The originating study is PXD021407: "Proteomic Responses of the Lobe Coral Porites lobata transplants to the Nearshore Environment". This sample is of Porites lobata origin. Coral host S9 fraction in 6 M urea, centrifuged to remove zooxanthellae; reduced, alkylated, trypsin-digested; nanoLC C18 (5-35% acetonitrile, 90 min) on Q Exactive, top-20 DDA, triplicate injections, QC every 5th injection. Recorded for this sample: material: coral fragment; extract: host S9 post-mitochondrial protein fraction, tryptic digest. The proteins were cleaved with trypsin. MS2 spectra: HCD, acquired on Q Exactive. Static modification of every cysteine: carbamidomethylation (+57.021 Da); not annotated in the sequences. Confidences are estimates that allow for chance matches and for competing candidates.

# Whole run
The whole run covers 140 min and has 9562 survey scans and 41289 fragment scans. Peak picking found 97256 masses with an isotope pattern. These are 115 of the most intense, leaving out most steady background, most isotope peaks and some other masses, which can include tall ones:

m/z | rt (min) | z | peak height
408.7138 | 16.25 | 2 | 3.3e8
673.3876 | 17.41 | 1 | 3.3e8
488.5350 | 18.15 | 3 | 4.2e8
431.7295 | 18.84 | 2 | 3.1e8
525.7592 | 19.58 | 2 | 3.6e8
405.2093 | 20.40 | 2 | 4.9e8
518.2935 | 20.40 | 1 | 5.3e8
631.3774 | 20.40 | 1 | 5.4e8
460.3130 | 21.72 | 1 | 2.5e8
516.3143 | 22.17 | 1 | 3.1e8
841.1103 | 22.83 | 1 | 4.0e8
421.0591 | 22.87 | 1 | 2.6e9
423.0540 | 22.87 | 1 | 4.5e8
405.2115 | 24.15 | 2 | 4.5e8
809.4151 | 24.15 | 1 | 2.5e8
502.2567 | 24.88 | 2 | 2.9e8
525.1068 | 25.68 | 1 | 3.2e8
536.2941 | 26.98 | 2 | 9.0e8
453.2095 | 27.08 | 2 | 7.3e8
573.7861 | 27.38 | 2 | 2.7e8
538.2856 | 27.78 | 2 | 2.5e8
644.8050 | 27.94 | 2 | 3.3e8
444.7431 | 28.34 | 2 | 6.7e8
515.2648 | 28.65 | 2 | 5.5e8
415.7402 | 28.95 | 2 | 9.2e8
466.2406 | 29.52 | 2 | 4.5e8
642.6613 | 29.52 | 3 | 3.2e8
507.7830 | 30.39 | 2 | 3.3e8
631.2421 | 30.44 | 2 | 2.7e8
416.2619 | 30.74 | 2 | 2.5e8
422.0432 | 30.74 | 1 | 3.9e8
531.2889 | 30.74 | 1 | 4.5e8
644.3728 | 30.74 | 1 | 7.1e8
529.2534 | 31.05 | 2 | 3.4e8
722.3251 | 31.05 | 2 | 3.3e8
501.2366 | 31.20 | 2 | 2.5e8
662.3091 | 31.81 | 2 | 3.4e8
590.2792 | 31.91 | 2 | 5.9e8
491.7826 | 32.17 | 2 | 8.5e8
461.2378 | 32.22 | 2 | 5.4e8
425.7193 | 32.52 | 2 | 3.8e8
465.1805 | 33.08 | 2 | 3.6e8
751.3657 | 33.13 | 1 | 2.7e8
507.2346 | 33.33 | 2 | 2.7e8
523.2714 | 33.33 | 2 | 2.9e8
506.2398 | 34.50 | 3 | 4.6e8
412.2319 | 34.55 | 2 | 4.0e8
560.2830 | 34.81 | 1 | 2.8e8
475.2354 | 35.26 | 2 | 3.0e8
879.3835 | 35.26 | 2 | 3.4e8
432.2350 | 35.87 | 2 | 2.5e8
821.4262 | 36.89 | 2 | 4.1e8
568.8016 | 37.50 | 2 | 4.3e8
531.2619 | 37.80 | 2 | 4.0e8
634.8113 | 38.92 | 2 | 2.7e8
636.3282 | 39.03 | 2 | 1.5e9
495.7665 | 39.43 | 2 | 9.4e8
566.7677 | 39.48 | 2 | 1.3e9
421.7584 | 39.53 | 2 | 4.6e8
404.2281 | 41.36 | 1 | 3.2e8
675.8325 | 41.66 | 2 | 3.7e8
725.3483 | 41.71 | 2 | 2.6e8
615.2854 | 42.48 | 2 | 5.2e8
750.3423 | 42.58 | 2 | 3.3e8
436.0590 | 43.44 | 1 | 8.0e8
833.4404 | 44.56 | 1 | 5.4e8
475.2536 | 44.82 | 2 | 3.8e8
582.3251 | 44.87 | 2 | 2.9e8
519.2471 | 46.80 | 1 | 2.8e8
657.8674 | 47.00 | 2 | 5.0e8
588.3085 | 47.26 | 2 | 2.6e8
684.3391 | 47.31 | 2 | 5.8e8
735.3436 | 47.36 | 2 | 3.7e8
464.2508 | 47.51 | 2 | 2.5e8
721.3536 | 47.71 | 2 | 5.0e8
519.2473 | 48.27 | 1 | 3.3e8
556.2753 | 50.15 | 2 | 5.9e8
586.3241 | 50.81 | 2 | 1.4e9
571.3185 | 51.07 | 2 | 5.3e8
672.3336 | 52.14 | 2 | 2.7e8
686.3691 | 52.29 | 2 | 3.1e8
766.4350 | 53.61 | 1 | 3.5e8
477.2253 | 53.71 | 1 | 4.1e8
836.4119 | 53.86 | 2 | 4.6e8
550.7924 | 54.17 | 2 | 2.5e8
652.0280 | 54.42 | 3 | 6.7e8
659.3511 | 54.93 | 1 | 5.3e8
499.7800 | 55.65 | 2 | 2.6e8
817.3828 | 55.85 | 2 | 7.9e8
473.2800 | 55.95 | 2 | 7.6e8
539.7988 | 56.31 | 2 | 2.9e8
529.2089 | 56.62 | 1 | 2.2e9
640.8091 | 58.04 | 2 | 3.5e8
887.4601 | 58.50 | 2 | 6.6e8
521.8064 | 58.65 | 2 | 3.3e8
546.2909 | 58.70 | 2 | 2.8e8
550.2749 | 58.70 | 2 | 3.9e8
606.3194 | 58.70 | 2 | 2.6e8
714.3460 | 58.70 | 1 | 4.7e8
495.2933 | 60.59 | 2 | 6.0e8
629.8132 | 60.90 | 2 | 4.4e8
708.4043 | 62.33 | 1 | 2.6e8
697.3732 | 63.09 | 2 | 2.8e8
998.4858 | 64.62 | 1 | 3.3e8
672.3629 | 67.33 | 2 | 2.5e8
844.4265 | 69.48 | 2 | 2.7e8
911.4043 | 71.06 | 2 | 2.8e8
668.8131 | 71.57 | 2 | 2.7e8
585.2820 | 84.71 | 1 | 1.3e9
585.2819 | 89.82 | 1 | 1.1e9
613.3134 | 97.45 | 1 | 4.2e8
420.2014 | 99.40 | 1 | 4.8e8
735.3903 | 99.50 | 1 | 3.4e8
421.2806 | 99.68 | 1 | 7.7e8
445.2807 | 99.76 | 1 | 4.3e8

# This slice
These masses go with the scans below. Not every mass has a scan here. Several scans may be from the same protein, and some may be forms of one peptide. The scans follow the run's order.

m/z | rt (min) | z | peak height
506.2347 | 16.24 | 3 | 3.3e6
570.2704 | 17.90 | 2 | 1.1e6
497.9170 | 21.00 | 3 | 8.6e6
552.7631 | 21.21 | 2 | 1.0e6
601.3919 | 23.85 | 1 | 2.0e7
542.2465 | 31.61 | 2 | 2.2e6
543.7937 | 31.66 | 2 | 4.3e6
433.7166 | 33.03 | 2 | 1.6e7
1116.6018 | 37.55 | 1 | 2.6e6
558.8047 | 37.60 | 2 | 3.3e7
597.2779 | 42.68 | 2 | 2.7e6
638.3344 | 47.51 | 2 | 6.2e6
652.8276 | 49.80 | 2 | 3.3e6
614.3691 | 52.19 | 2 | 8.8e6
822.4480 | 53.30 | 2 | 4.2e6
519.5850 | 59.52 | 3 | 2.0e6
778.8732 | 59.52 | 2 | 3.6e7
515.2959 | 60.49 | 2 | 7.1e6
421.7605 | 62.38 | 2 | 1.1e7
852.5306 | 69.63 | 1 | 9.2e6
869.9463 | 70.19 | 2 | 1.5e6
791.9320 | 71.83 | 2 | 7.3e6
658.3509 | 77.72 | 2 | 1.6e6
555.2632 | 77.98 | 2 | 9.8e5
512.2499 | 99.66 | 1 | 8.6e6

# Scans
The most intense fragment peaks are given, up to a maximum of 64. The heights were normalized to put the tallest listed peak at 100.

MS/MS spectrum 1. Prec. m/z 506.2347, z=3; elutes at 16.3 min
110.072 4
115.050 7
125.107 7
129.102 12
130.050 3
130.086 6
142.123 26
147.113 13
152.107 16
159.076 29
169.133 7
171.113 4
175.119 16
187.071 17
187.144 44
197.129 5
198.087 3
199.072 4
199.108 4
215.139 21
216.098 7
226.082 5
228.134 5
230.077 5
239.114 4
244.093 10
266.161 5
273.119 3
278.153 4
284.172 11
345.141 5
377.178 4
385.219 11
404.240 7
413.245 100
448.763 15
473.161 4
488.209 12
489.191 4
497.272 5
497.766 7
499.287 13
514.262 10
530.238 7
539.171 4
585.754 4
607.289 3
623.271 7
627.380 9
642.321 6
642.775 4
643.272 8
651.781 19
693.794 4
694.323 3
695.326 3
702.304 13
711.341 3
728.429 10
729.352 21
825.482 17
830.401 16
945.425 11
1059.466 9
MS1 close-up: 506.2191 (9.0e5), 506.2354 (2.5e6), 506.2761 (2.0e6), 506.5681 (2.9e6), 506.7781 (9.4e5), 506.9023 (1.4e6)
Candidates, best first:
* LTGGENDTSQETHK	0.99
Interpreted peaks:
ion	m/z
y1 +K	147.113
y2 +H	284.172
y3 +T	385.219
y4 +E	514.262
y5 +Q	642.321
y6 +S	729.352
y7 +T	830.401
y8 +D	945.425
y9 +N	1059.466
y9^2+	530.238
y11^2+ +GE	623.271
y12^2+ +G	651.781
y13^2+ +T	702.304
b2 +LT	215.139
y1-H2O	129.102
y1-NH3	130.086
y2-H2O	266.161
y6-H2O	711.341
y10-H2O^2+	585.754
y12-H2O^2+	642.775
y12-NH3^2+	643.272
y13-NH3^2+	693.794
b2-H2O	197.129
a2	187.144
internal TGG-H2O	198.087
internal TGG	216.098
internal GGE-H2O	226.082
internal GGE	244.093
internal SQE	345.141
imm. H	110.072

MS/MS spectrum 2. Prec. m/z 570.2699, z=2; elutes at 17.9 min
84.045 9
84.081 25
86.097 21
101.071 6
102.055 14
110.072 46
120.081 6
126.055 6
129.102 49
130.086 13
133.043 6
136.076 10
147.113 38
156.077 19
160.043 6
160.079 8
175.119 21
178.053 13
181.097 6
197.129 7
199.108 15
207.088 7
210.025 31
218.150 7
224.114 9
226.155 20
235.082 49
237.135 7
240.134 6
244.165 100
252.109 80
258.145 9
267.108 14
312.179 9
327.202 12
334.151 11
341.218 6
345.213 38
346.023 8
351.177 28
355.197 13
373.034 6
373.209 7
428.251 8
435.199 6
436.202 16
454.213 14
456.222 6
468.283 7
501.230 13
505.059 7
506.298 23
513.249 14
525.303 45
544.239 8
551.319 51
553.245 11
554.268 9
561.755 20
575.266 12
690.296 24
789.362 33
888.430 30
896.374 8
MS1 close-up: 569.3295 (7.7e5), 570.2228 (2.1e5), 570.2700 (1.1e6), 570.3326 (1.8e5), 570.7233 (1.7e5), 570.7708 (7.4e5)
Candidates, best first:
* NHVVDSDEPK	0.99
Interpreted peaks:
ion	m/z
y1 +K	147.113
y2 +P	244.165
y3 +E	373.209
y5 +SD	575.266
y6 +D	690.296
y7 +V	789.362
y8 +V	888.430
y9^2+ +H	513.249
b2 +NH	252.109
b3 +V	351.177
b8	896.374
y1-H2O	129.102
y1-NH3	130.086
y2-H2O	226.155
y3-H2O	355.197
y8-NH3^2+	436.202
b2-NH3	235.082
b3-NH3	334.151
a2	224.114
precursor-NH3^2+	561.755
internal HV	237.135
imm. E-H2O	84.045
imm. K-NH3	84.081
imm. E	102.055
imm. H	110.072

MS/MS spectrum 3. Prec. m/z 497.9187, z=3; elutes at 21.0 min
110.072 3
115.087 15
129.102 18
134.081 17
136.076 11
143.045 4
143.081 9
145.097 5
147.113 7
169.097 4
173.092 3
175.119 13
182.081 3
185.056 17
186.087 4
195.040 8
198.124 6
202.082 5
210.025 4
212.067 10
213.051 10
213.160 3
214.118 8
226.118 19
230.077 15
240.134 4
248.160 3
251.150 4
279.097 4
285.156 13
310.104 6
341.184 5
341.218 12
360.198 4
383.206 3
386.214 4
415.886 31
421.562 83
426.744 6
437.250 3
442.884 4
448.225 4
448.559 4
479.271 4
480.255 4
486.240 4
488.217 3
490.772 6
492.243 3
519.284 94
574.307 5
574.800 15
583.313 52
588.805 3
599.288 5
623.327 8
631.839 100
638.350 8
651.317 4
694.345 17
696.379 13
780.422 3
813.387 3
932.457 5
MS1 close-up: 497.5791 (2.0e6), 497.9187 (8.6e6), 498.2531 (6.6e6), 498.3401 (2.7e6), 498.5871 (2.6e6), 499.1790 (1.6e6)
Candidates, best first:
* DNPQGQRPGGVGGPR	0.99
Interpreted peaks:
ion	m/z
y1 +R	175.119
y4 +GGP	386.214
y8	696.379
y9^2+ +R	426.744
y10^2+ +Q	490.772
y11^2+ +G	519.284
y12^2+ +Q	583.313
y13^2+ +P	631.839
y13^3+	421.562
b2 +DN	230.077
y12-NH3^2+	574.800
y13-NH3^2+	623.327
b2-H2O	212.067
b2-NH3	213.051
b3-NH3	310.104
a2	202.082
precursor-NH3^3+	492.243
internal QG	186.087
internal PQ-CO	198.124
internal GGV	214.118
internal PQ	226.118

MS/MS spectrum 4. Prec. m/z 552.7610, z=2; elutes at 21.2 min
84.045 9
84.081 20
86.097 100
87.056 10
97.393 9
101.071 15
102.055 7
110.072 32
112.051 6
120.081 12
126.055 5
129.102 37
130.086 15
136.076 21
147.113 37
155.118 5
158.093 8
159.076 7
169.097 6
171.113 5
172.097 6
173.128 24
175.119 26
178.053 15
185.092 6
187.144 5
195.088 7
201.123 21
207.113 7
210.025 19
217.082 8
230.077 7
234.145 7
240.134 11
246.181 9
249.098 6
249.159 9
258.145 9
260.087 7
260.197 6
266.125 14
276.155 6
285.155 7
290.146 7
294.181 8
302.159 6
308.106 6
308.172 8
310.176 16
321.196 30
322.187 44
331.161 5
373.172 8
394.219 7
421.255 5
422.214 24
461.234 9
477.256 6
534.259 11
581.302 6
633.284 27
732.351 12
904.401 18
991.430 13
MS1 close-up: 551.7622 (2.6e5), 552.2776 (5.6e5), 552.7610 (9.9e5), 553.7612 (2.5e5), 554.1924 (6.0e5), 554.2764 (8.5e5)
Candidates, best first:
* LSGDVGDGGAEK	0.98
Interpreted peaks:
ion	m/z
y1 +K	147.113
y2 +E	276.155
y5 +GGA	461.234
y7 +GD	633.284
y8 +V	732.351
y10 +GD	904.401
y11 +S	991.430
b2 +LS	201.123
b3 +G	258.145
b4 +D	373.172
y1-H2O	129.102
y1-NH3	130.086
b3-H2O	240.134
a2	173.128
internal GDG	230.077
internal SGD	260.087
imm. E-H2O	84.045
imm. K-NH3	84.081
imm. L/I	86.097
imm. E	102.055

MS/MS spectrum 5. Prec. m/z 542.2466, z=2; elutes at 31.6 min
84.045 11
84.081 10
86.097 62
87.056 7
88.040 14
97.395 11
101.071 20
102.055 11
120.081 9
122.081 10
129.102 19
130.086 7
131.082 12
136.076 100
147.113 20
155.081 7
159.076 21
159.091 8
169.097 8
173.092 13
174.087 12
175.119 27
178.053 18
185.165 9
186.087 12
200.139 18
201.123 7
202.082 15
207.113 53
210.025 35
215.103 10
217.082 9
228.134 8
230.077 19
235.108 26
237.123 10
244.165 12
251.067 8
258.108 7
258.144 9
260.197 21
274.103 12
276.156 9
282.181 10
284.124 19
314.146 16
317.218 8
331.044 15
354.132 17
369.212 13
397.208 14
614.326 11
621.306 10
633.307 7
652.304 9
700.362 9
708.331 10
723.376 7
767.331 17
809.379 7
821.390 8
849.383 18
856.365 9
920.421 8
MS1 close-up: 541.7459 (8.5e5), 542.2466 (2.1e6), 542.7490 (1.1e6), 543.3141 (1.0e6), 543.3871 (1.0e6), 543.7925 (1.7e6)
Candidates, best first:
* YATDELDEK	0.99
Interpreted peaks:
ion	m/z
y1 +K	147.113
y2 +E	276.156
y5 +ELD	633.307
y7 +TD	849.383
y8 +A	920.421
b2 +YA	235.108
y1-H2O	129.102
y1-NH3	130.086
y2-H2O	258.144
a2	207.113
imm. E-H2O	84.045
imm. K-NH3	84.081
imm. L/I	86.097
imm. D	88.040
imm. E	102.055
imm. Y	136.076

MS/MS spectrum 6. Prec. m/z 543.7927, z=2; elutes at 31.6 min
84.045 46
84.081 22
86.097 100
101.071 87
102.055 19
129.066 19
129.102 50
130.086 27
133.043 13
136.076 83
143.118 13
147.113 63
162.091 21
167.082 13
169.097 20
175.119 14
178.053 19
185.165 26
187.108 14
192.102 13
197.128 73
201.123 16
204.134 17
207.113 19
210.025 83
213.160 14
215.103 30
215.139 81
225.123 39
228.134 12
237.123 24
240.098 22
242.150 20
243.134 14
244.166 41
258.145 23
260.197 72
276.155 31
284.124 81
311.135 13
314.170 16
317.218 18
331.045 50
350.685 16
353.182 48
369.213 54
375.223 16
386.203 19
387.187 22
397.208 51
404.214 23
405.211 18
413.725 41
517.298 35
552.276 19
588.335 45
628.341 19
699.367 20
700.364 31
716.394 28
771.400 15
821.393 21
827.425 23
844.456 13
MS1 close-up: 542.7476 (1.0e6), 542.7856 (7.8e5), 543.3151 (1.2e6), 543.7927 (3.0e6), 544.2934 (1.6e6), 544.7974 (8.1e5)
Candidates, best first:
* ELQQALQEK	0.99
Interpreted peaks:
ion	m/z
y1 +K	147.113
y2 +E	276.155
y3 +Q	404.214
y4 +L	517.298
y5 +A	588.335
y6 +Q	716.394
y7 +Q	844.456
b2 +EL	243.134
y1-H2O	129.102
y1-NH3	130.086
y2-H2O	258.145
y3-H2O	386.203
y3-NH3	387.187
y6-NH3	699.367
y7-NH3	827.425
y7-H2O^2+	413.725
b2-H2O	225.123
b3-H2O	353.182
b5-H2O	552.276
a1	102.055
a2	215.139
imm. E-H2O	84.045
imm. K-NH3	84.081
imm. L/I	86.097
imm. Q	101.071

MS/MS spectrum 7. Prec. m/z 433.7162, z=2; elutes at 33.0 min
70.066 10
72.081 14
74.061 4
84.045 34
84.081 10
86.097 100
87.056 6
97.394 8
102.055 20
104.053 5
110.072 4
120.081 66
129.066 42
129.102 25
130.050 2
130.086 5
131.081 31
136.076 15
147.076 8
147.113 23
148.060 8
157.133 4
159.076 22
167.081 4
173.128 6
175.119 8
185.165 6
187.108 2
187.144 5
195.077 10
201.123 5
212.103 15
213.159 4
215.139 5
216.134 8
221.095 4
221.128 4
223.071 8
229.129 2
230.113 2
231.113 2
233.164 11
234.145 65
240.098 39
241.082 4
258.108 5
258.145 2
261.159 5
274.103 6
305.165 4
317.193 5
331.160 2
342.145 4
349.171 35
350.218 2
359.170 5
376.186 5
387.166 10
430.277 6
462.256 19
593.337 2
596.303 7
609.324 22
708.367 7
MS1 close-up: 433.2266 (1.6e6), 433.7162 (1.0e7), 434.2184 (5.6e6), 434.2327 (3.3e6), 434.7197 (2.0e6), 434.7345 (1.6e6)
Candidates, best first: no reliable match

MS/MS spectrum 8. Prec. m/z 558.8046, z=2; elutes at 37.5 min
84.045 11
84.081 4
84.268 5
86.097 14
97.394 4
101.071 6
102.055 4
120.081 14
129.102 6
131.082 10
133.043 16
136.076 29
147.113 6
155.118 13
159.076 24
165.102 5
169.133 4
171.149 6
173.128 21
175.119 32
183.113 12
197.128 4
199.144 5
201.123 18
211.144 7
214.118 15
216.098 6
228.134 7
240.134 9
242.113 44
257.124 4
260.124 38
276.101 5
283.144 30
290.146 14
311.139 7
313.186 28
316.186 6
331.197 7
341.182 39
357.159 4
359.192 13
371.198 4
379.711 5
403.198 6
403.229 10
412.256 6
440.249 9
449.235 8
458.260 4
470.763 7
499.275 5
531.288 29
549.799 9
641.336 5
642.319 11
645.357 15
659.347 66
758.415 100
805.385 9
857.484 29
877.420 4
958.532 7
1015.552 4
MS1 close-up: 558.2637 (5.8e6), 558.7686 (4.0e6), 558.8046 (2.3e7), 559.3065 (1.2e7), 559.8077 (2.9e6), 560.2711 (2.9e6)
Candidates, best first:
* TGTVVQQLDR	0.99
Interpreted peaks:
ion	m/z
y1 +R	175.119
y2 +D	290.146
y3 +L	403.229
y4 +Q	531.288
y5 +Q	659.347
y6 +V	758.415
y6^2+	379.711
y7 +V	857.484
y8 +T	958.532
y9 +G	1015.552
b2 +TG	159.076
b3 +T	260.124
b4 +V	359.192
b5 +V	458.260
y5-H2O	641.336
y5-NH3	642.319
y6-NH3^2+	371.198
y8-H2O^2+	470.763
y9-H2O^2+	499.275
b3-H2O	242.113
b4-H2O	341.182
b5-H2O	440.249
a2	131.082
a4	331.197
precursor-H2O^2+	549.799
internal VV-CO	171.149
internal TV-CO	173.128
internal TV-H2O	183.113
internal VV	199.144
internal TV	201.123
internal VQ	228.134
internal QQ	257.124
imm. Q-NH3	84.045
imm. L/I	86.097
imm. Q	101.071

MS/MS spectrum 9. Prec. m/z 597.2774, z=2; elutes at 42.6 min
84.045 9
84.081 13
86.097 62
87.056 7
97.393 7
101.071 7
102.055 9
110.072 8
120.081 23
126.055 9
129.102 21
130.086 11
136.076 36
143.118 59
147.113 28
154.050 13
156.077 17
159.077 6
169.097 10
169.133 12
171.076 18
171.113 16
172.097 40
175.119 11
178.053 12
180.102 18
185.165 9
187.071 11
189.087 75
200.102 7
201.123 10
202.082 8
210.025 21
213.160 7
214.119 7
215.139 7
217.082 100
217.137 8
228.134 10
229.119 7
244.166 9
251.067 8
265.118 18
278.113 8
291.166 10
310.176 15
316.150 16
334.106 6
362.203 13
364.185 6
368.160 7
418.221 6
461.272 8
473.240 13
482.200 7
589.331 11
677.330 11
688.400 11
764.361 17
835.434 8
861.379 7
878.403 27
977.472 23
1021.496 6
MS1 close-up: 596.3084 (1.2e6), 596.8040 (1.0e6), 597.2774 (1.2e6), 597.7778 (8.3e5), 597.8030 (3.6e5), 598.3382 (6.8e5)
Candidates, best first:
* SEVNSGFYYK	0.99
Interpreted peaks:
ion	m/z
y1 +K	147.113
y2 +Y	310.176
y3 +Y	473.240
y5 +GF	677.330
y6 +S	764.361
y7 +N	878.403
y8 +V	977.472
b2 +SE	217.082
b3 +V	316.150
y1-H2O	129.102
y1-NH3	130.086
y7-NH3	861.379
a2	189.087
internal GFY	368.160
imm. E-H2O	84.045
imm. K-NH3	84.081
imm. N	87.056
imm. E	102.055
imm. F	120.081
imm. Y	136.076

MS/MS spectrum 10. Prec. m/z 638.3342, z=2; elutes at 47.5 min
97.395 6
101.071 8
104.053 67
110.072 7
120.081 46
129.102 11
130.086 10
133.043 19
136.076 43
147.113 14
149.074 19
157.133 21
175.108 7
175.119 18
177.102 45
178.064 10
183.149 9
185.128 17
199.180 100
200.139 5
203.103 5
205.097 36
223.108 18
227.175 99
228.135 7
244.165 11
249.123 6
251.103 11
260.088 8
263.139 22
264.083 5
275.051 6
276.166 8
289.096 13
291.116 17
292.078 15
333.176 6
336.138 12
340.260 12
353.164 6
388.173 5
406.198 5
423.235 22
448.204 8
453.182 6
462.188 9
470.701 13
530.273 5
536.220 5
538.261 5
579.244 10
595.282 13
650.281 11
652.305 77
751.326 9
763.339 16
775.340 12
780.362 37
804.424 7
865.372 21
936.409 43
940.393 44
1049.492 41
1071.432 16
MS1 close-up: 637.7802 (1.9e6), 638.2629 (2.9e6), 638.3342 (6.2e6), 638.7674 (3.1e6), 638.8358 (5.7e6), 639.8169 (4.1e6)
Candidates, best first:
* ILIANTAMDADK	0.99
Interpreted peaks:
ion	m/z
y1 +K	147.113
y3 +AD	333.176
y4 +D	448.204
y5 +M	579.244
y6 +A	650.281
y7 +T	751.326
y8 +N	865.372
y9 +A	936.409
y10 +I	1049.492
b2 +IL	227.175
b3 +I	340.260
y1-H2O	129.102
y1-NH3	130.086
a2	199.180
imm. M	104.053

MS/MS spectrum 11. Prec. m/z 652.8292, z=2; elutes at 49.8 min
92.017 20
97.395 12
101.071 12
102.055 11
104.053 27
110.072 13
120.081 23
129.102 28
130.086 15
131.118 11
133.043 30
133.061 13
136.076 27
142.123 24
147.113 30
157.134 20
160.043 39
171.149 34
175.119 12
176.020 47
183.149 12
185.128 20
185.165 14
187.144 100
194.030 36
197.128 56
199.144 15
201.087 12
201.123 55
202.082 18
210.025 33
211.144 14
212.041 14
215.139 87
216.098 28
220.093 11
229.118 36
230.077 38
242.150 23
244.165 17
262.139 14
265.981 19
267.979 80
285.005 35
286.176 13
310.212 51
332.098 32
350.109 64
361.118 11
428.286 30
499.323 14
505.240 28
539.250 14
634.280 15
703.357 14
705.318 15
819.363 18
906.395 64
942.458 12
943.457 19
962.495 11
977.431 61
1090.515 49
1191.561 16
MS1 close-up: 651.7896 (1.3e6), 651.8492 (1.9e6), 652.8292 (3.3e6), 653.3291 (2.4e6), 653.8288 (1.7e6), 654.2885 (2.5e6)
Candidates, best first:
* ITLASNAEGWDK	0.99
Interpreted peaks:
ion	m/z
y1 +K	147.113
y2 +D	262.139
y4 +GW	505.240
y5 +E	634.280
y6 +A	705.318
y7 +N	819.363
y8 +S	906.395
y9 +A	977.431
y10 +L	1090.515
y11 +T	1191.561
b2 +IT	215.139
y1-H2O	129.102
y1-NH3	130.086
b2-H2O	197.128
b3-H2O	310.212
a2	187.144
internal TLA	286.176
imm. E	102.055

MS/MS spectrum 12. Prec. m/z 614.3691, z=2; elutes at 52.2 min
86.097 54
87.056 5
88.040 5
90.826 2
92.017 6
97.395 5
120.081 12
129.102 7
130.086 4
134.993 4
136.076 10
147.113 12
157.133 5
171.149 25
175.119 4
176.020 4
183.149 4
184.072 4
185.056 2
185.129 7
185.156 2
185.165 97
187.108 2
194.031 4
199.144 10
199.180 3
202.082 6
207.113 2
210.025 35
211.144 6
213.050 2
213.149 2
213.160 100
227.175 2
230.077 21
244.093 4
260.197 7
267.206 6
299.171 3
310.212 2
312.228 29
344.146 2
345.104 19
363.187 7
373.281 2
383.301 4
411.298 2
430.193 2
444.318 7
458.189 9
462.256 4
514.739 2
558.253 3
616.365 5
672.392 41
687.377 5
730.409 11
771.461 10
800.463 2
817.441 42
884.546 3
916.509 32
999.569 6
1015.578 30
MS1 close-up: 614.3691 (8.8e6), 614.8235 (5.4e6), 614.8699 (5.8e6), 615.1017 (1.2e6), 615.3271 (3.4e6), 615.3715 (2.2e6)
Candidates, best first:
* VIVVSNGDAILK	0.99
Interpreted peaks:
ion	m/z
y1 +K	147.113
y2 +L	260.197
y3 +I	373.281
y4 +A	444.318
y6 +GD	616.365
y7 +N	730.409
y8 +S	817.441
y9 +V	916.509
y10 +V	1015.578
b2 +VI	213.160
b3 +V	312.228
b4 +V	411.298
y1-H2O	129.102
y1-NH3	130.086
a2	185.165
a4	383.301
internal AI-CO	157.133
internal VV-CO	171.149
internal SN-H2O	184.072
internal AI	185.129
internal VS	187.108
internal VV	199.144
internal IL-CO	199.180
internal SN	202.082
internal IL	227.175
internal GDA	244.093
imm. L/I	86.097
imm. N	87.056
imm. D	88.040

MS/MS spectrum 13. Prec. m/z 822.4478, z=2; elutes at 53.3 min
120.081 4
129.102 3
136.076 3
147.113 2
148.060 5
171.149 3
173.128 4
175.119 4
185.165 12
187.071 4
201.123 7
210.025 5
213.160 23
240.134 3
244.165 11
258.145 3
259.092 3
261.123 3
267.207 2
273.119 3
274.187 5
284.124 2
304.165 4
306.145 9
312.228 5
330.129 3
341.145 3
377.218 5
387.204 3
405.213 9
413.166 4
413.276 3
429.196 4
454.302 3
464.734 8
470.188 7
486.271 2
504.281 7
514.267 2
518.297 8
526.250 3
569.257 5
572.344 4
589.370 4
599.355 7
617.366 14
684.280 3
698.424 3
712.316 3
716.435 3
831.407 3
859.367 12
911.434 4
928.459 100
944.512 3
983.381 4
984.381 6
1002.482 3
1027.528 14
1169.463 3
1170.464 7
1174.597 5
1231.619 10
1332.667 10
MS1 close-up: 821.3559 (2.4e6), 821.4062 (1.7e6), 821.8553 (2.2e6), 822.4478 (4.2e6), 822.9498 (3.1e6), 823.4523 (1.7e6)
Candidates, best first:
* VLVTGFVPGNTQQQR	0.99
Interpreted peaks:
ion	m/z
y1 +R	175.119
y7	831.407
y8 +P	928.459
y8^2+	464.734
y9 +V	1027.528
y9^2+	514.267
y10 +F	1174.597
y11 +G	1231.619
y12 +T	1332.667
b2 +VL	213.160
b3 +V	312.228
b4 +T	413.276
b6 +GF	617.366
b7 +V	716.435
y8-NH3	911.434
b6-H2O	599.355
b7-H2O	698.424
a2	185.165
a6	589.370
internal VT-CO	173.128
internal VT	201.123
internal VTG-H2O	240.134
internal VTG	258.145
internal GNT	273.119
internal GFV	304.165
internal TGF	306.145
internal VTGF	405.213
imm. F	120.081

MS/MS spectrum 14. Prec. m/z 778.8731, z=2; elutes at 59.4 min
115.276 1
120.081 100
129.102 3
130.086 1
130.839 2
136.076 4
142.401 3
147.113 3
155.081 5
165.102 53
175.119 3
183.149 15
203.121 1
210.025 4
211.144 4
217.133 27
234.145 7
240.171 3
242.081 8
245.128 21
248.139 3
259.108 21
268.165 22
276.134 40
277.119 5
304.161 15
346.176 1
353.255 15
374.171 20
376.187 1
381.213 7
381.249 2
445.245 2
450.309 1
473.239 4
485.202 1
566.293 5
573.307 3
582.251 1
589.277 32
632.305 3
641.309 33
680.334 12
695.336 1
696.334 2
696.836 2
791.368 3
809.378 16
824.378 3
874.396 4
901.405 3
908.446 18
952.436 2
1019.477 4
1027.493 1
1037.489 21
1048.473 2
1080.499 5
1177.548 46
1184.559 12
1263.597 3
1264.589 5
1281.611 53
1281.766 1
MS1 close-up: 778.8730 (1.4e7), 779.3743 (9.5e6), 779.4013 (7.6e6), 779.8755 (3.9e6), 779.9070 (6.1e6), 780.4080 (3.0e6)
Candidates, best first:
* FQPFEVENGQFSK	0.99
Interpreted peaks:
ion	m/z
y1 +K	147.113
y2 +S	234.145
y3 +F	381.213
y5 +GQ	566.293
y6 +N	680.334
y7 +E	809.378
y8 +V	908.446
y9 +E	1037.489
y10 +F	1184.559
y11 +P	1281.611
y11^2+	641.309
b2 +FQ	276.134
b9	1048.473
y1-H2O	129.102
y1-NH3	130.086
y7-H2O	791.368
y9-H2O	1019.477
y11-H2O	1263.597
y11-NH3	1264.589
y11-H2O^2+	632.305
y12-H2O^2+	696.334
b2-NH3	259.108
a2	248.139
internal PF-CO	217.133
internal PF	245.128
internal FE	277.119
internal PFE	374.171
internal FEV	376.187
internal PFEV	473.239
imm. F	120.081
y12-H2O^2+ isotope	696.836

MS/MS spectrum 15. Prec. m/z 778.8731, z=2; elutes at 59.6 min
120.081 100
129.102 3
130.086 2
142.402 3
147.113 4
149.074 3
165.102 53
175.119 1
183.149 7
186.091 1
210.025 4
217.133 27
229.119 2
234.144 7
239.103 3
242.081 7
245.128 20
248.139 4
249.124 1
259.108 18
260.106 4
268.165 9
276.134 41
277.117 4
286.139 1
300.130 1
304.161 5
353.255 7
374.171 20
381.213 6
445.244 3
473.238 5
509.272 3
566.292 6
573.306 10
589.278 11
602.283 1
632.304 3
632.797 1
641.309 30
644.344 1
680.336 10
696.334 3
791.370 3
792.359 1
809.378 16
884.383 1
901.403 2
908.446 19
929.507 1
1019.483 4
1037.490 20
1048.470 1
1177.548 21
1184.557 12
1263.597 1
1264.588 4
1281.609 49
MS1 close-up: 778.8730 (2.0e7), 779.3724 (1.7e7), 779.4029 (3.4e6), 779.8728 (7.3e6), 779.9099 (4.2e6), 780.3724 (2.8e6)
The same precursor as scan 14 and at about the same time. The peaks in common include that scan's y5, y6, y7, y8, y9, y10, y11 and y11^2+.
Candidates, best first:
* FQPFEVENGQFSK	0.99
Interpreted peaks:
ion	m/z
y1 +K	147.113
y2 +S	234.144
y3 +F	381.213
y4 +Q	509.272
y5 +G	566.292
y6 +N	680.336
y7 +E	809.378
y8 +V	908.446
y9 +E	1037.490
y10 +F	1184.557
y11 +P	1281.609
y11^2+	641.309
b2 +FQ	276.134
b9	1048.470
y1-H2O	129.102
y1-NH3	130.086
y7-H2O	791.370
y7-NH3	792.359
y9-H2O	1019.483
y11-H2O	1263.597
y11-NH3	1264.588
y11-H2O^2+	632.304
y11-NH3^2+	632.797
y12-H2O^2+	696.334
b2-NH3	259.108
a2	248.139
internal PF-CO	217.133
internal EV	229.119
internal PF	245.128
internal FE-CO	249.124
internal FE	277.117
internal NGQ	300.130
internal PFE	374.171
internal PFEV	473.238
internal PFEVE	602.283
imm. F	120.081

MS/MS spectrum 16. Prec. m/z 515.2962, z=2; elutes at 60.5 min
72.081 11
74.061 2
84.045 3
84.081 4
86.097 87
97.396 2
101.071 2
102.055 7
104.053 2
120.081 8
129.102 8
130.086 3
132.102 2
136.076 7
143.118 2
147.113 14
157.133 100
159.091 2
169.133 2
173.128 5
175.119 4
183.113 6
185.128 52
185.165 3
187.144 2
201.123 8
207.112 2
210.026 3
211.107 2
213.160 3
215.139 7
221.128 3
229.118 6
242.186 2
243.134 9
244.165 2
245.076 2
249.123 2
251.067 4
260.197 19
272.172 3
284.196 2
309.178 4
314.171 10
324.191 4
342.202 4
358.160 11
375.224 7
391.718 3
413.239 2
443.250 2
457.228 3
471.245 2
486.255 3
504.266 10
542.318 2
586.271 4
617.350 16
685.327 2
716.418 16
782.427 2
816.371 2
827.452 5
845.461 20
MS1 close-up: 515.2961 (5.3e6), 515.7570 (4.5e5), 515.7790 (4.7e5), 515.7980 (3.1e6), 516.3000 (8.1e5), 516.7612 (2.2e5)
Candidates, best first:
* ALEVLEDIK	0.99
Interpreted peaks:
ion	m/z
y1 +K	147.113
y2 +I	260.197
y3 +D	375.224
y4 +E	504.266
y5 +L	617.350
y5^2+	309.178
y6 +V	716.418
y7 +E	845.461
b2 +AL	185.128
b3 +E	314.171
b4 +V	413.239
y1-H2O	129.102
y1-NH3	130.086
y2-H2O	242.186
y4-H2O	486.255
y7-H2O	827.452
a2	157.133
internal VL-CO	185.165
internal EV-CO	201.123
internal EV-H2O	211.107
internal VL	213.160
internal LE-CO	215.139
internal EV	229.118
internal LE	243.134
internal ED	245.076
internal LEV-H2O	324.191
internal LEV	342.202
internal LED	358.160
internal VLED	457.228
internal EVLE	471.245
imm. V	72.081
imm. E-H2O	84.045
imm. K-NH3	84.081
imm. L/I	86.097
imm. E	102.055

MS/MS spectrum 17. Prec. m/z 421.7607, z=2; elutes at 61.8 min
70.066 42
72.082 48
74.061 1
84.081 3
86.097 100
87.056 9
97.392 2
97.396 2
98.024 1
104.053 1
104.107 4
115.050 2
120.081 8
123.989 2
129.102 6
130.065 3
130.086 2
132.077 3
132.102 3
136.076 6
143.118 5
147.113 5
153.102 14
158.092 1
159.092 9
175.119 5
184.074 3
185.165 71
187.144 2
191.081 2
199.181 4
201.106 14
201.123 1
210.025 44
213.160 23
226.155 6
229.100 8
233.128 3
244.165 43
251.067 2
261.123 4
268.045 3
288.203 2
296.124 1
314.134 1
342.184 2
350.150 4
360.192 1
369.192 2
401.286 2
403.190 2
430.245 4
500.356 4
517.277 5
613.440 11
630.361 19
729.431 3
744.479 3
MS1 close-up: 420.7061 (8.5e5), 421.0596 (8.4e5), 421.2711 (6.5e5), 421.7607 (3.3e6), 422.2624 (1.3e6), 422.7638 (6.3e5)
Candidates, best first:
* LVLSWPK	0.99
Interpreted peaks:
ion	m/z
y1 +K	147.113
y2 +P	244.165
y3 +W	430.245
y4 +S	517.277
y5 +L	630.361
y6 +V	729.431
b2 +LV	213.160
y1-H2O	129.102
y1-NH3	130.086
y2-H2O	226.155
a2	185.165
internal LS	201.123
imm. P	70.066
imm. V	72.082
imm. K-NH3	84.081
imm. L/I	86.097
imm. W	159.092

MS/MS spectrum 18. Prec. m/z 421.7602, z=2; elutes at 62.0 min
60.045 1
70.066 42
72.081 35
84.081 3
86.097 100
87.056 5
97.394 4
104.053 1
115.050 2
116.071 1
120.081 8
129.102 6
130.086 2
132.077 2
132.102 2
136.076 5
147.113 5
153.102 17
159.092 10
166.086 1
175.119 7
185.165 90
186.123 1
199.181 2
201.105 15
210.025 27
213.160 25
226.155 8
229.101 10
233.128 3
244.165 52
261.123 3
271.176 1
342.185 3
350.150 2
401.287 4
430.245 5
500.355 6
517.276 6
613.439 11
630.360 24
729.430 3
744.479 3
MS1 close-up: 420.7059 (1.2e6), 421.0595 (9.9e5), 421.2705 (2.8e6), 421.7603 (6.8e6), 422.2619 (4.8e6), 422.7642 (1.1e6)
Same precursor as scan 17 and at about the same time. Shared peaks include scan 17's b2, y1, y2, y3, y4, y5 and y6.
Candidates, best first:
* LVLSWPK	0.99
Interpreted peaks:
ion	m/z
y1 +K	147.113
y2 +P	244.165
y3 +W	430.245
y4 +S	517.276
y5 +L	630.360
y6 +V	729.430
b2 +LV	213.160
y1-H2O	129.102
y1-NH3	130.086
y2-H2O	226.155
a2	185.165
imm. S	60.045
imm. P	70.066
imm. V	72.081
imm. K-NH3	84.081
imm. L/I	86.097
imm. W	159.092

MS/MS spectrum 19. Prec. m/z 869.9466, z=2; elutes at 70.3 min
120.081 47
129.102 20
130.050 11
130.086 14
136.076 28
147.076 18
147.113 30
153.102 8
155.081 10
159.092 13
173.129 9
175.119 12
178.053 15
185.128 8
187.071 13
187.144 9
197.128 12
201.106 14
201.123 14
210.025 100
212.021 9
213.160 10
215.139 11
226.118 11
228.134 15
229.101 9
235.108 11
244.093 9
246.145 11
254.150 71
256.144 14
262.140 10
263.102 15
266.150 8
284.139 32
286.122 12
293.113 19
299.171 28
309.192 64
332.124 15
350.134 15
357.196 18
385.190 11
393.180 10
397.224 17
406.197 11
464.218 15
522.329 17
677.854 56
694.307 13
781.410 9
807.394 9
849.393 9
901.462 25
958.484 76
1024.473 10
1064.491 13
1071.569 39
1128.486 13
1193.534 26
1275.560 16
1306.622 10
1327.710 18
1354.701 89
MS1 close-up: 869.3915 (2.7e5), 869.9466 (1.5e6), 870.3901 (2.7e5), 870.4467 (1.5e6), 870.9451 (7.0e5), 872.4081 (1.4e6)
Candidates, best first:
* VGPMPWLGPQTEDAIK	0.90
Interpreted peaks:
ion	m/z
y1 +K	147.113
y8	901.462
y9 +G	958.484
y10 +L	1071.569
y12 +PW	1354.701
y12^2+	677.854
b3 +VGP	254.150
b4 +M	385.190
b7 +PWL	781.410
y1-NH3	130.086
a2	129.102
a4	357.196
internal GPM	286.122
internal PWL	397.224
imm. W	159.092

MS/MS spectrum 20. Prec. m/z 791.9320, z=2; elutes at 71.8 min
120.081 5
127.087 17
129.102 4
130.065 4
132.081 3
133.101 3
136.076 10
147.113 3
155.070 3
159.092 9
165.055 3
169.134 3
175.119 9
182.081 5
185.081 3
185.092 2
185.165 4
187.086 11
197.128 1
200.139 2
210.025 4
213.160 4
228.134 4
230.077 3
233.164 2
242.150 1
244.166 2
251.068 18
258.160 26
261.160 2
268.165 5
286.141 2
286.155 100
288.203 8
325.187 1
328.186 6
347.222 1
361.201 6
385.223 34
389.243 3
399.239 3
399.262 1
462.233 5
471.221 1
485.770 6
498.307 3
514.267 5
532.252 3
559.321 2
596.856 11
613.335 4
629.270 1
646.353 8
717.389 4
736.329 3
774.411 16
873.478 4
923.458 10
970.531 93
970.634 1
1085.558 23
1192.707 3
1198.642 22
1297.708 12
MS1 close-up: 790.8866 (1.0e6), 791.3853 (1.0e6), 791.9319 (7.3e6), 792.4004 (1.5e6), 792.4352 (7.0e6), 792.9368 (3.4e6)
Candidates, best first:
* VWVLDPVGAGATEIR	0.99
Interpreted peaks:
ion	m/z
y1 +R	175.119
y2 +I	288.203
y6	646.353
y7 +A	717.389
y8 +G	774.411
y9 +V	873.478
y10 +P	970.531
y10^2+	485.770
y11 +D	1085.558
y12 +L	1198.642
y13 +V	1297.708
b2 +VW	286.155
b3 +V	385.223
b4 +L	498.307
b5 +D	613.335
y3-H2O	399.239
a2	258.160
internal PV-CO	169.134
internal VL-CO	185.165
internal PV	197.128
internal VL	213.160
internal VGA	228.134
internal PVGA	325.187
internal VLD	328.186
internal WVLD	514.267
imm. W	159.092

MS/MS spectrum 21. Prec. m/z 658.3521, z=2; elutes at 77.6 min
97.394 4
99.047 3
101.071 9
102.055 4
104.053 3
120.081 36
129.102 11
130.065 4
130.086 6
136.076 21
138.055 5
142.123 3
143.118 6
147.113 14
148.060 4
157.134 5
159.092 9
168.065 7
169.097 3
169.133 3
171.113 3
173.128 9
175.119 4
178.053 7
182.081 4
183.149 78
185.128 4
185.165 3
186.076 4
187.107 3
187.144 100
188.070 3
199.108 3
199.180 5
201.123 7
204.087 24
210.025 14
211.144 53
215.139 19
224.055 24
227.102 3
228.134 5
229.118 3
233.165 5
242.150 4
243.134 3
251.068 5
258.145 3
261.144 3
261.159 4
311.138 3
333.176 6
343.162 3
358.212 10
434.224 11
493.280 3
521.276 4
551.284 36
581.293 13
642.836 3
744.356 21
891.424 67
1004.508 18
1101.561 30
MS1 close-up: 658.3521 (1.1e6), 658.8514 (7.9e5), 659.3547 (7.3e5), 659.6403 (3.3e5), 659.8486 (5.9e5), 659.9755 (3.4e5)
Candidates, best first:
* TIPLFYFTGEK	0.99
Interpreted peaks:
ion	m/z
y1 +K	147.113
y3 +GE	333.176
y4 +T	434.224
y5 +F	581.293
y6 +Y	744.356
y7 +F	891.424
y8 +L	1004.508
y9 +P	1101.561
y9^2+	551.284
b2 +TI	215.139
y1-H2O	129.102
y1-NH3	130.086
y2-H2O	258.145
a2	187.144
internal IP-CO	183.149
internal IP	211.144
internal LF-CO	233.165
internal LF	261.159
internal FY	311.138
internal PLF	358.212
internal PLFY	521.276
imm. E	102.055
imm. F	120.081
imm. Y	136.076

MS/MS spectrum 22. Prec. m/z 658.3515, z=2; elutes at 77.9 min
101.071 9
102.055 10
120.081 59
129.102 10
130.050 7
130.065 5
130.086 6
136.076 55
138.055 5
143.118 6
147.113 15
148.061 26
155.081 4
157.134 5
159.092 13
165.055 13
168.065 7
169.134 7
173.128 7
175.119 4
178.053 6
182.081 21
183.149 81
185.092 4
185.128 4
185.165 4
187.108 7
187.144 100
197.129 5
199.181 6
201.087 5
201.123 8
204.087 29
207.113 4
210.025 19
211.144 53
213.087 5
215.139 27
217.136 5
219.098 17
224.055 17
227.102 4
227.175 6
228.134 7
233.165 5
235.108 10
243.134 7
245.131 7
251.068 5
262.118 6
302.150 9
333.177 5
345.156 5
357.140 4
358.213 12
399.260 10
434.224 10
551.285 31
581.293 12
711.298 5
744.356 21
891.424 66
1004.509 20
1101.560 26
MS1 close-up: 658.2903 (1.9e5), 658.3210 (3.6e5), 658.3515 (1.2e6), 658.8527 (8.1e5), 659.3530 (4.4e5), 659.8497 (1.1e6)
Same precursor as scan 21 and at about the same time. Shared peaks include that scan's y3, y4, y5, y6, y7, y8, y9 and y9^2+.
Candidates, best first:
* TIPLFYFTGEK	0.99
Interpreted peaks:
ion	m/z
y1 +K	147.113
y3 +GE	333.177
y4 +T	434.224
y5 +F	581.293
y6 +Y	744.356
y7 +F	891.424
y8 +L	1004.509
y9 +P	1101.560
y9^2+	551.285
b2 +TI	215.139
y1-H2O	129.102
y1-NH3	130.086
b2-H2O	197.129
a2	187.144
internal IP-CO	183.149
internal IP	211.144
internal PLF	358.213
imm. E	102.055
imm. F	120.081
imm. Y	136.076

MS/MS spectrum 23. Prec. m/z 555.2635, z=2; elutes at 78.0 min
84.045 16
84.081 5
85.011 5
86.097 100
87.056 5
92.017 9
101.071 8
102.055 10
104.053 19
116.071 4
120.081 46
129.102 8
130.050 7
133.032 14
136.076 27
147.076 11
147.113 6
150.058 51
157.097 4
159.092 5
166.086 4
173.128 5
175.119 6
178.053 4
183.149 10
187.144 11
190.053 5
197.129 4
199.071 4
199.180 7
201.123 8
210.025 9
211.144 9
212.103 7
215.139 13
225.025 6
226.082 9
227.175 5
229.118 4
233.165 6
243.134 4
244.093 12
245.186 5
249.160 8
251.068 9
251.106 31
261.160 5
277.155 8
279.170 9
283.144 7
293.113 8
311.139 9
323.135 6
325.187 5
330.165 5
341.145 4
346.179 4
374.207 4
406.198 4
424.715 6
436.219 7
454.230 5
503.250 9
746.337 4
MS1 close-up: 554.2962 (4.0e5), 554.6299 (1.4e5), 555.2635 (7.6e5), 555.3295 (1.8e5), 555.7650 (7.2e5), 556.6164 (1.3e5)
Candidates, best first:
* ENPLYELTM	0.99
Interpreted peaks:
ion	m/z
y1 +M	150.058
y2 +T	251.106
b2 +EN	244.093
b3 +P	341.145
b4 +L	454.230
b6 +YE	746.337
y3-H2O	346.179
b2-H2O	226.082
b3-H2O	323.135
b4-H2O	436.219
a1	102.055
internal PL-CO	183.149
internal LT-CO	187.144
internal LT-H2O	197.129
internal PL	211.144
internal NP	212.103
internal LT	215.139
internal EL	243.134
internal LY-CO	249.160
internal LY	277.155
internal YE	293.113
internal NPL	325.187
internal PLY	374.207
internal LYE	406.198
internal PLYE	503.250
imm. E-H2O	84.045
imm. L/I	86.097
imm. N	87.056
imm. M	104.053
imm. Y	136.076

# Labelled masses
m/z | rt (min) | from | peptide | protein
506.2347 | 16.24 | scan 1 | LTGGENDTSQETHK | Dynein axonemal assembly factor 5 TPR repeats domain-containing protein (A0ABN8NRC0)
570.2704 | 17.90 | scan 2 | NHVVDSDEPK | Death domain-containing protein (A0ABN8QR28)
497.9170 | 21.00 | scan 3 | DNPQGQRPGGVGGPR | 40S ribosomal protein S26 (A0ABN8P0R0)
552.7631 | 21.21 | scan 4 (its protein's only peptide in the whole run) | LSGDVGDGGAEK | Eukaryotic translation initiation factor 5B (A0ABN8PUI1) (rests on one peptide)
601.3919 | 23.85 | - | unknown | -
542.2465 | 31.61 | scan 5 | YATDELDEK | DUF885 domain-containing protein (A0ABN8NJX5)
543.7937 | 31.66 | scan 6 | ELQQALQEK | cGMP-dependent protein kinase (A0ABN8N792)
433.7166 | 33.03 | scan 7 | unknown | -
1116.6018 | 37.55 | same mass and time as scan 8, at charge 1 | TGTVVQQLDR | Lysosome-associated membrane glycoprotein 5 (A0ABN8QG07)
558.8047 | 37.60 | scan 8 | TGTVVQQLDR | Lysosome-associated membrane glycoprotein 5 (A0ABN8QG07)
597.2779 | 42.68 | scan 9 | SEVNSGFYYK | Chaperonin (A0ABN8PAN7)
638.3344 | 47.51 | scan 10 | ILIANTAMDADK | T-complex protein 1 subunit beta (A0ABN8MUQ9)
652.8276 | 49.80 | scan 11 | ITLASNAEGWDK | Death domain-containing protein (A0ABN8QR28)
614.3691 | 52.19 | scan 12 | VIVVSNGDAILK | hydroxyethylthiazole kinase (A0ABN8PBW1)
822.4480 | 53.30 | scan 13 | VLVTGFVPGNTQQQR | Death domain-containing protein (A0ABN8QR28)
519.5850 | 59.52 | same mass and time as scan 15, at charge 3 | FQPFEVENGQFSK | Lysosome-associated membrane glycoprotein 5 (A0ABN8QG07)
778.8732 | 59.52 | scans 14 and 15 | FQPFEVENGQFSK | Lysosome-associated membrane glycoprotein 5 (A0ABN8QG07)
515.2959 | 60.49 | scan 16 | ALEVLEDIK | Chaperonin (A0ABN8PAN7)
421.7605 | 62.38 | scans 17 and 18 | LVLSWPK | Lysosome-associated membrane glycoprotein 5 (A0ABN8QG07)
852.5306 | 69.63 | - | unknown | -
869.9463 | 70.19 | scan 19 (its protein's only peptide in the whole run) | VGPMPWLGPQTEDAIK | Ferrochelatase (A0ABN8PI26) (rests on one peptide)
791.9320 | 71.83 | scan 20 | VWVLDPVGAGATEIR | hydroxyethylthiazole kinase (A0ABN8PBW1)
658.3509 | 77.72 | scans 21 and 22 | TIPLFYFTGEK | DUF885 domain-containing protein (A0ABN8NJX5)
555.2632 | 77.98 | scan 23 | ENPLYELTM | Lysosome-associated membrane glycoprotein 5 (A0ABN8QG07)
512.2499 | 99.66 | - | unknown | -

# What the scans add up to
- Scans 2, 11 and 13: 3 peptides of Death domain-containing protein (PLOB_00009609, A0ABN8QR28). These scans cover residues 15-26, 42-56 and 339-348 of its 562 residues.
- Scans 5, 21 and 22: 2 peptides of DUF885 domain-containing protein (PLOB_00018726, A0ABN8NJX5). These scans cover residues 533-543 and 739-747 of its 819 residues.
- Scans 8, 14, 15, 17, 18 and 23: 4 peptides of Lysosome-associated membrane glycoprotein 5 (PLOB_00006034, A0ABN8QG07). These scans cover residues 168-177, 198-213 and 764-776 of its 842 residues.
- Scans 9 and 16: 2 peptides of Chaperonin (PLOB_00037783, A0ABN8PAN7). These scans cover residues 130-138 and 242-251 of its 531 residues.
- Scans 12 and 20: 2 peptides of hydroxyethylthiazole kinase (PLOB_00041584, A0ABN8PBW1). These scans cover residues 104-118 and 203-214 of its 295 residues.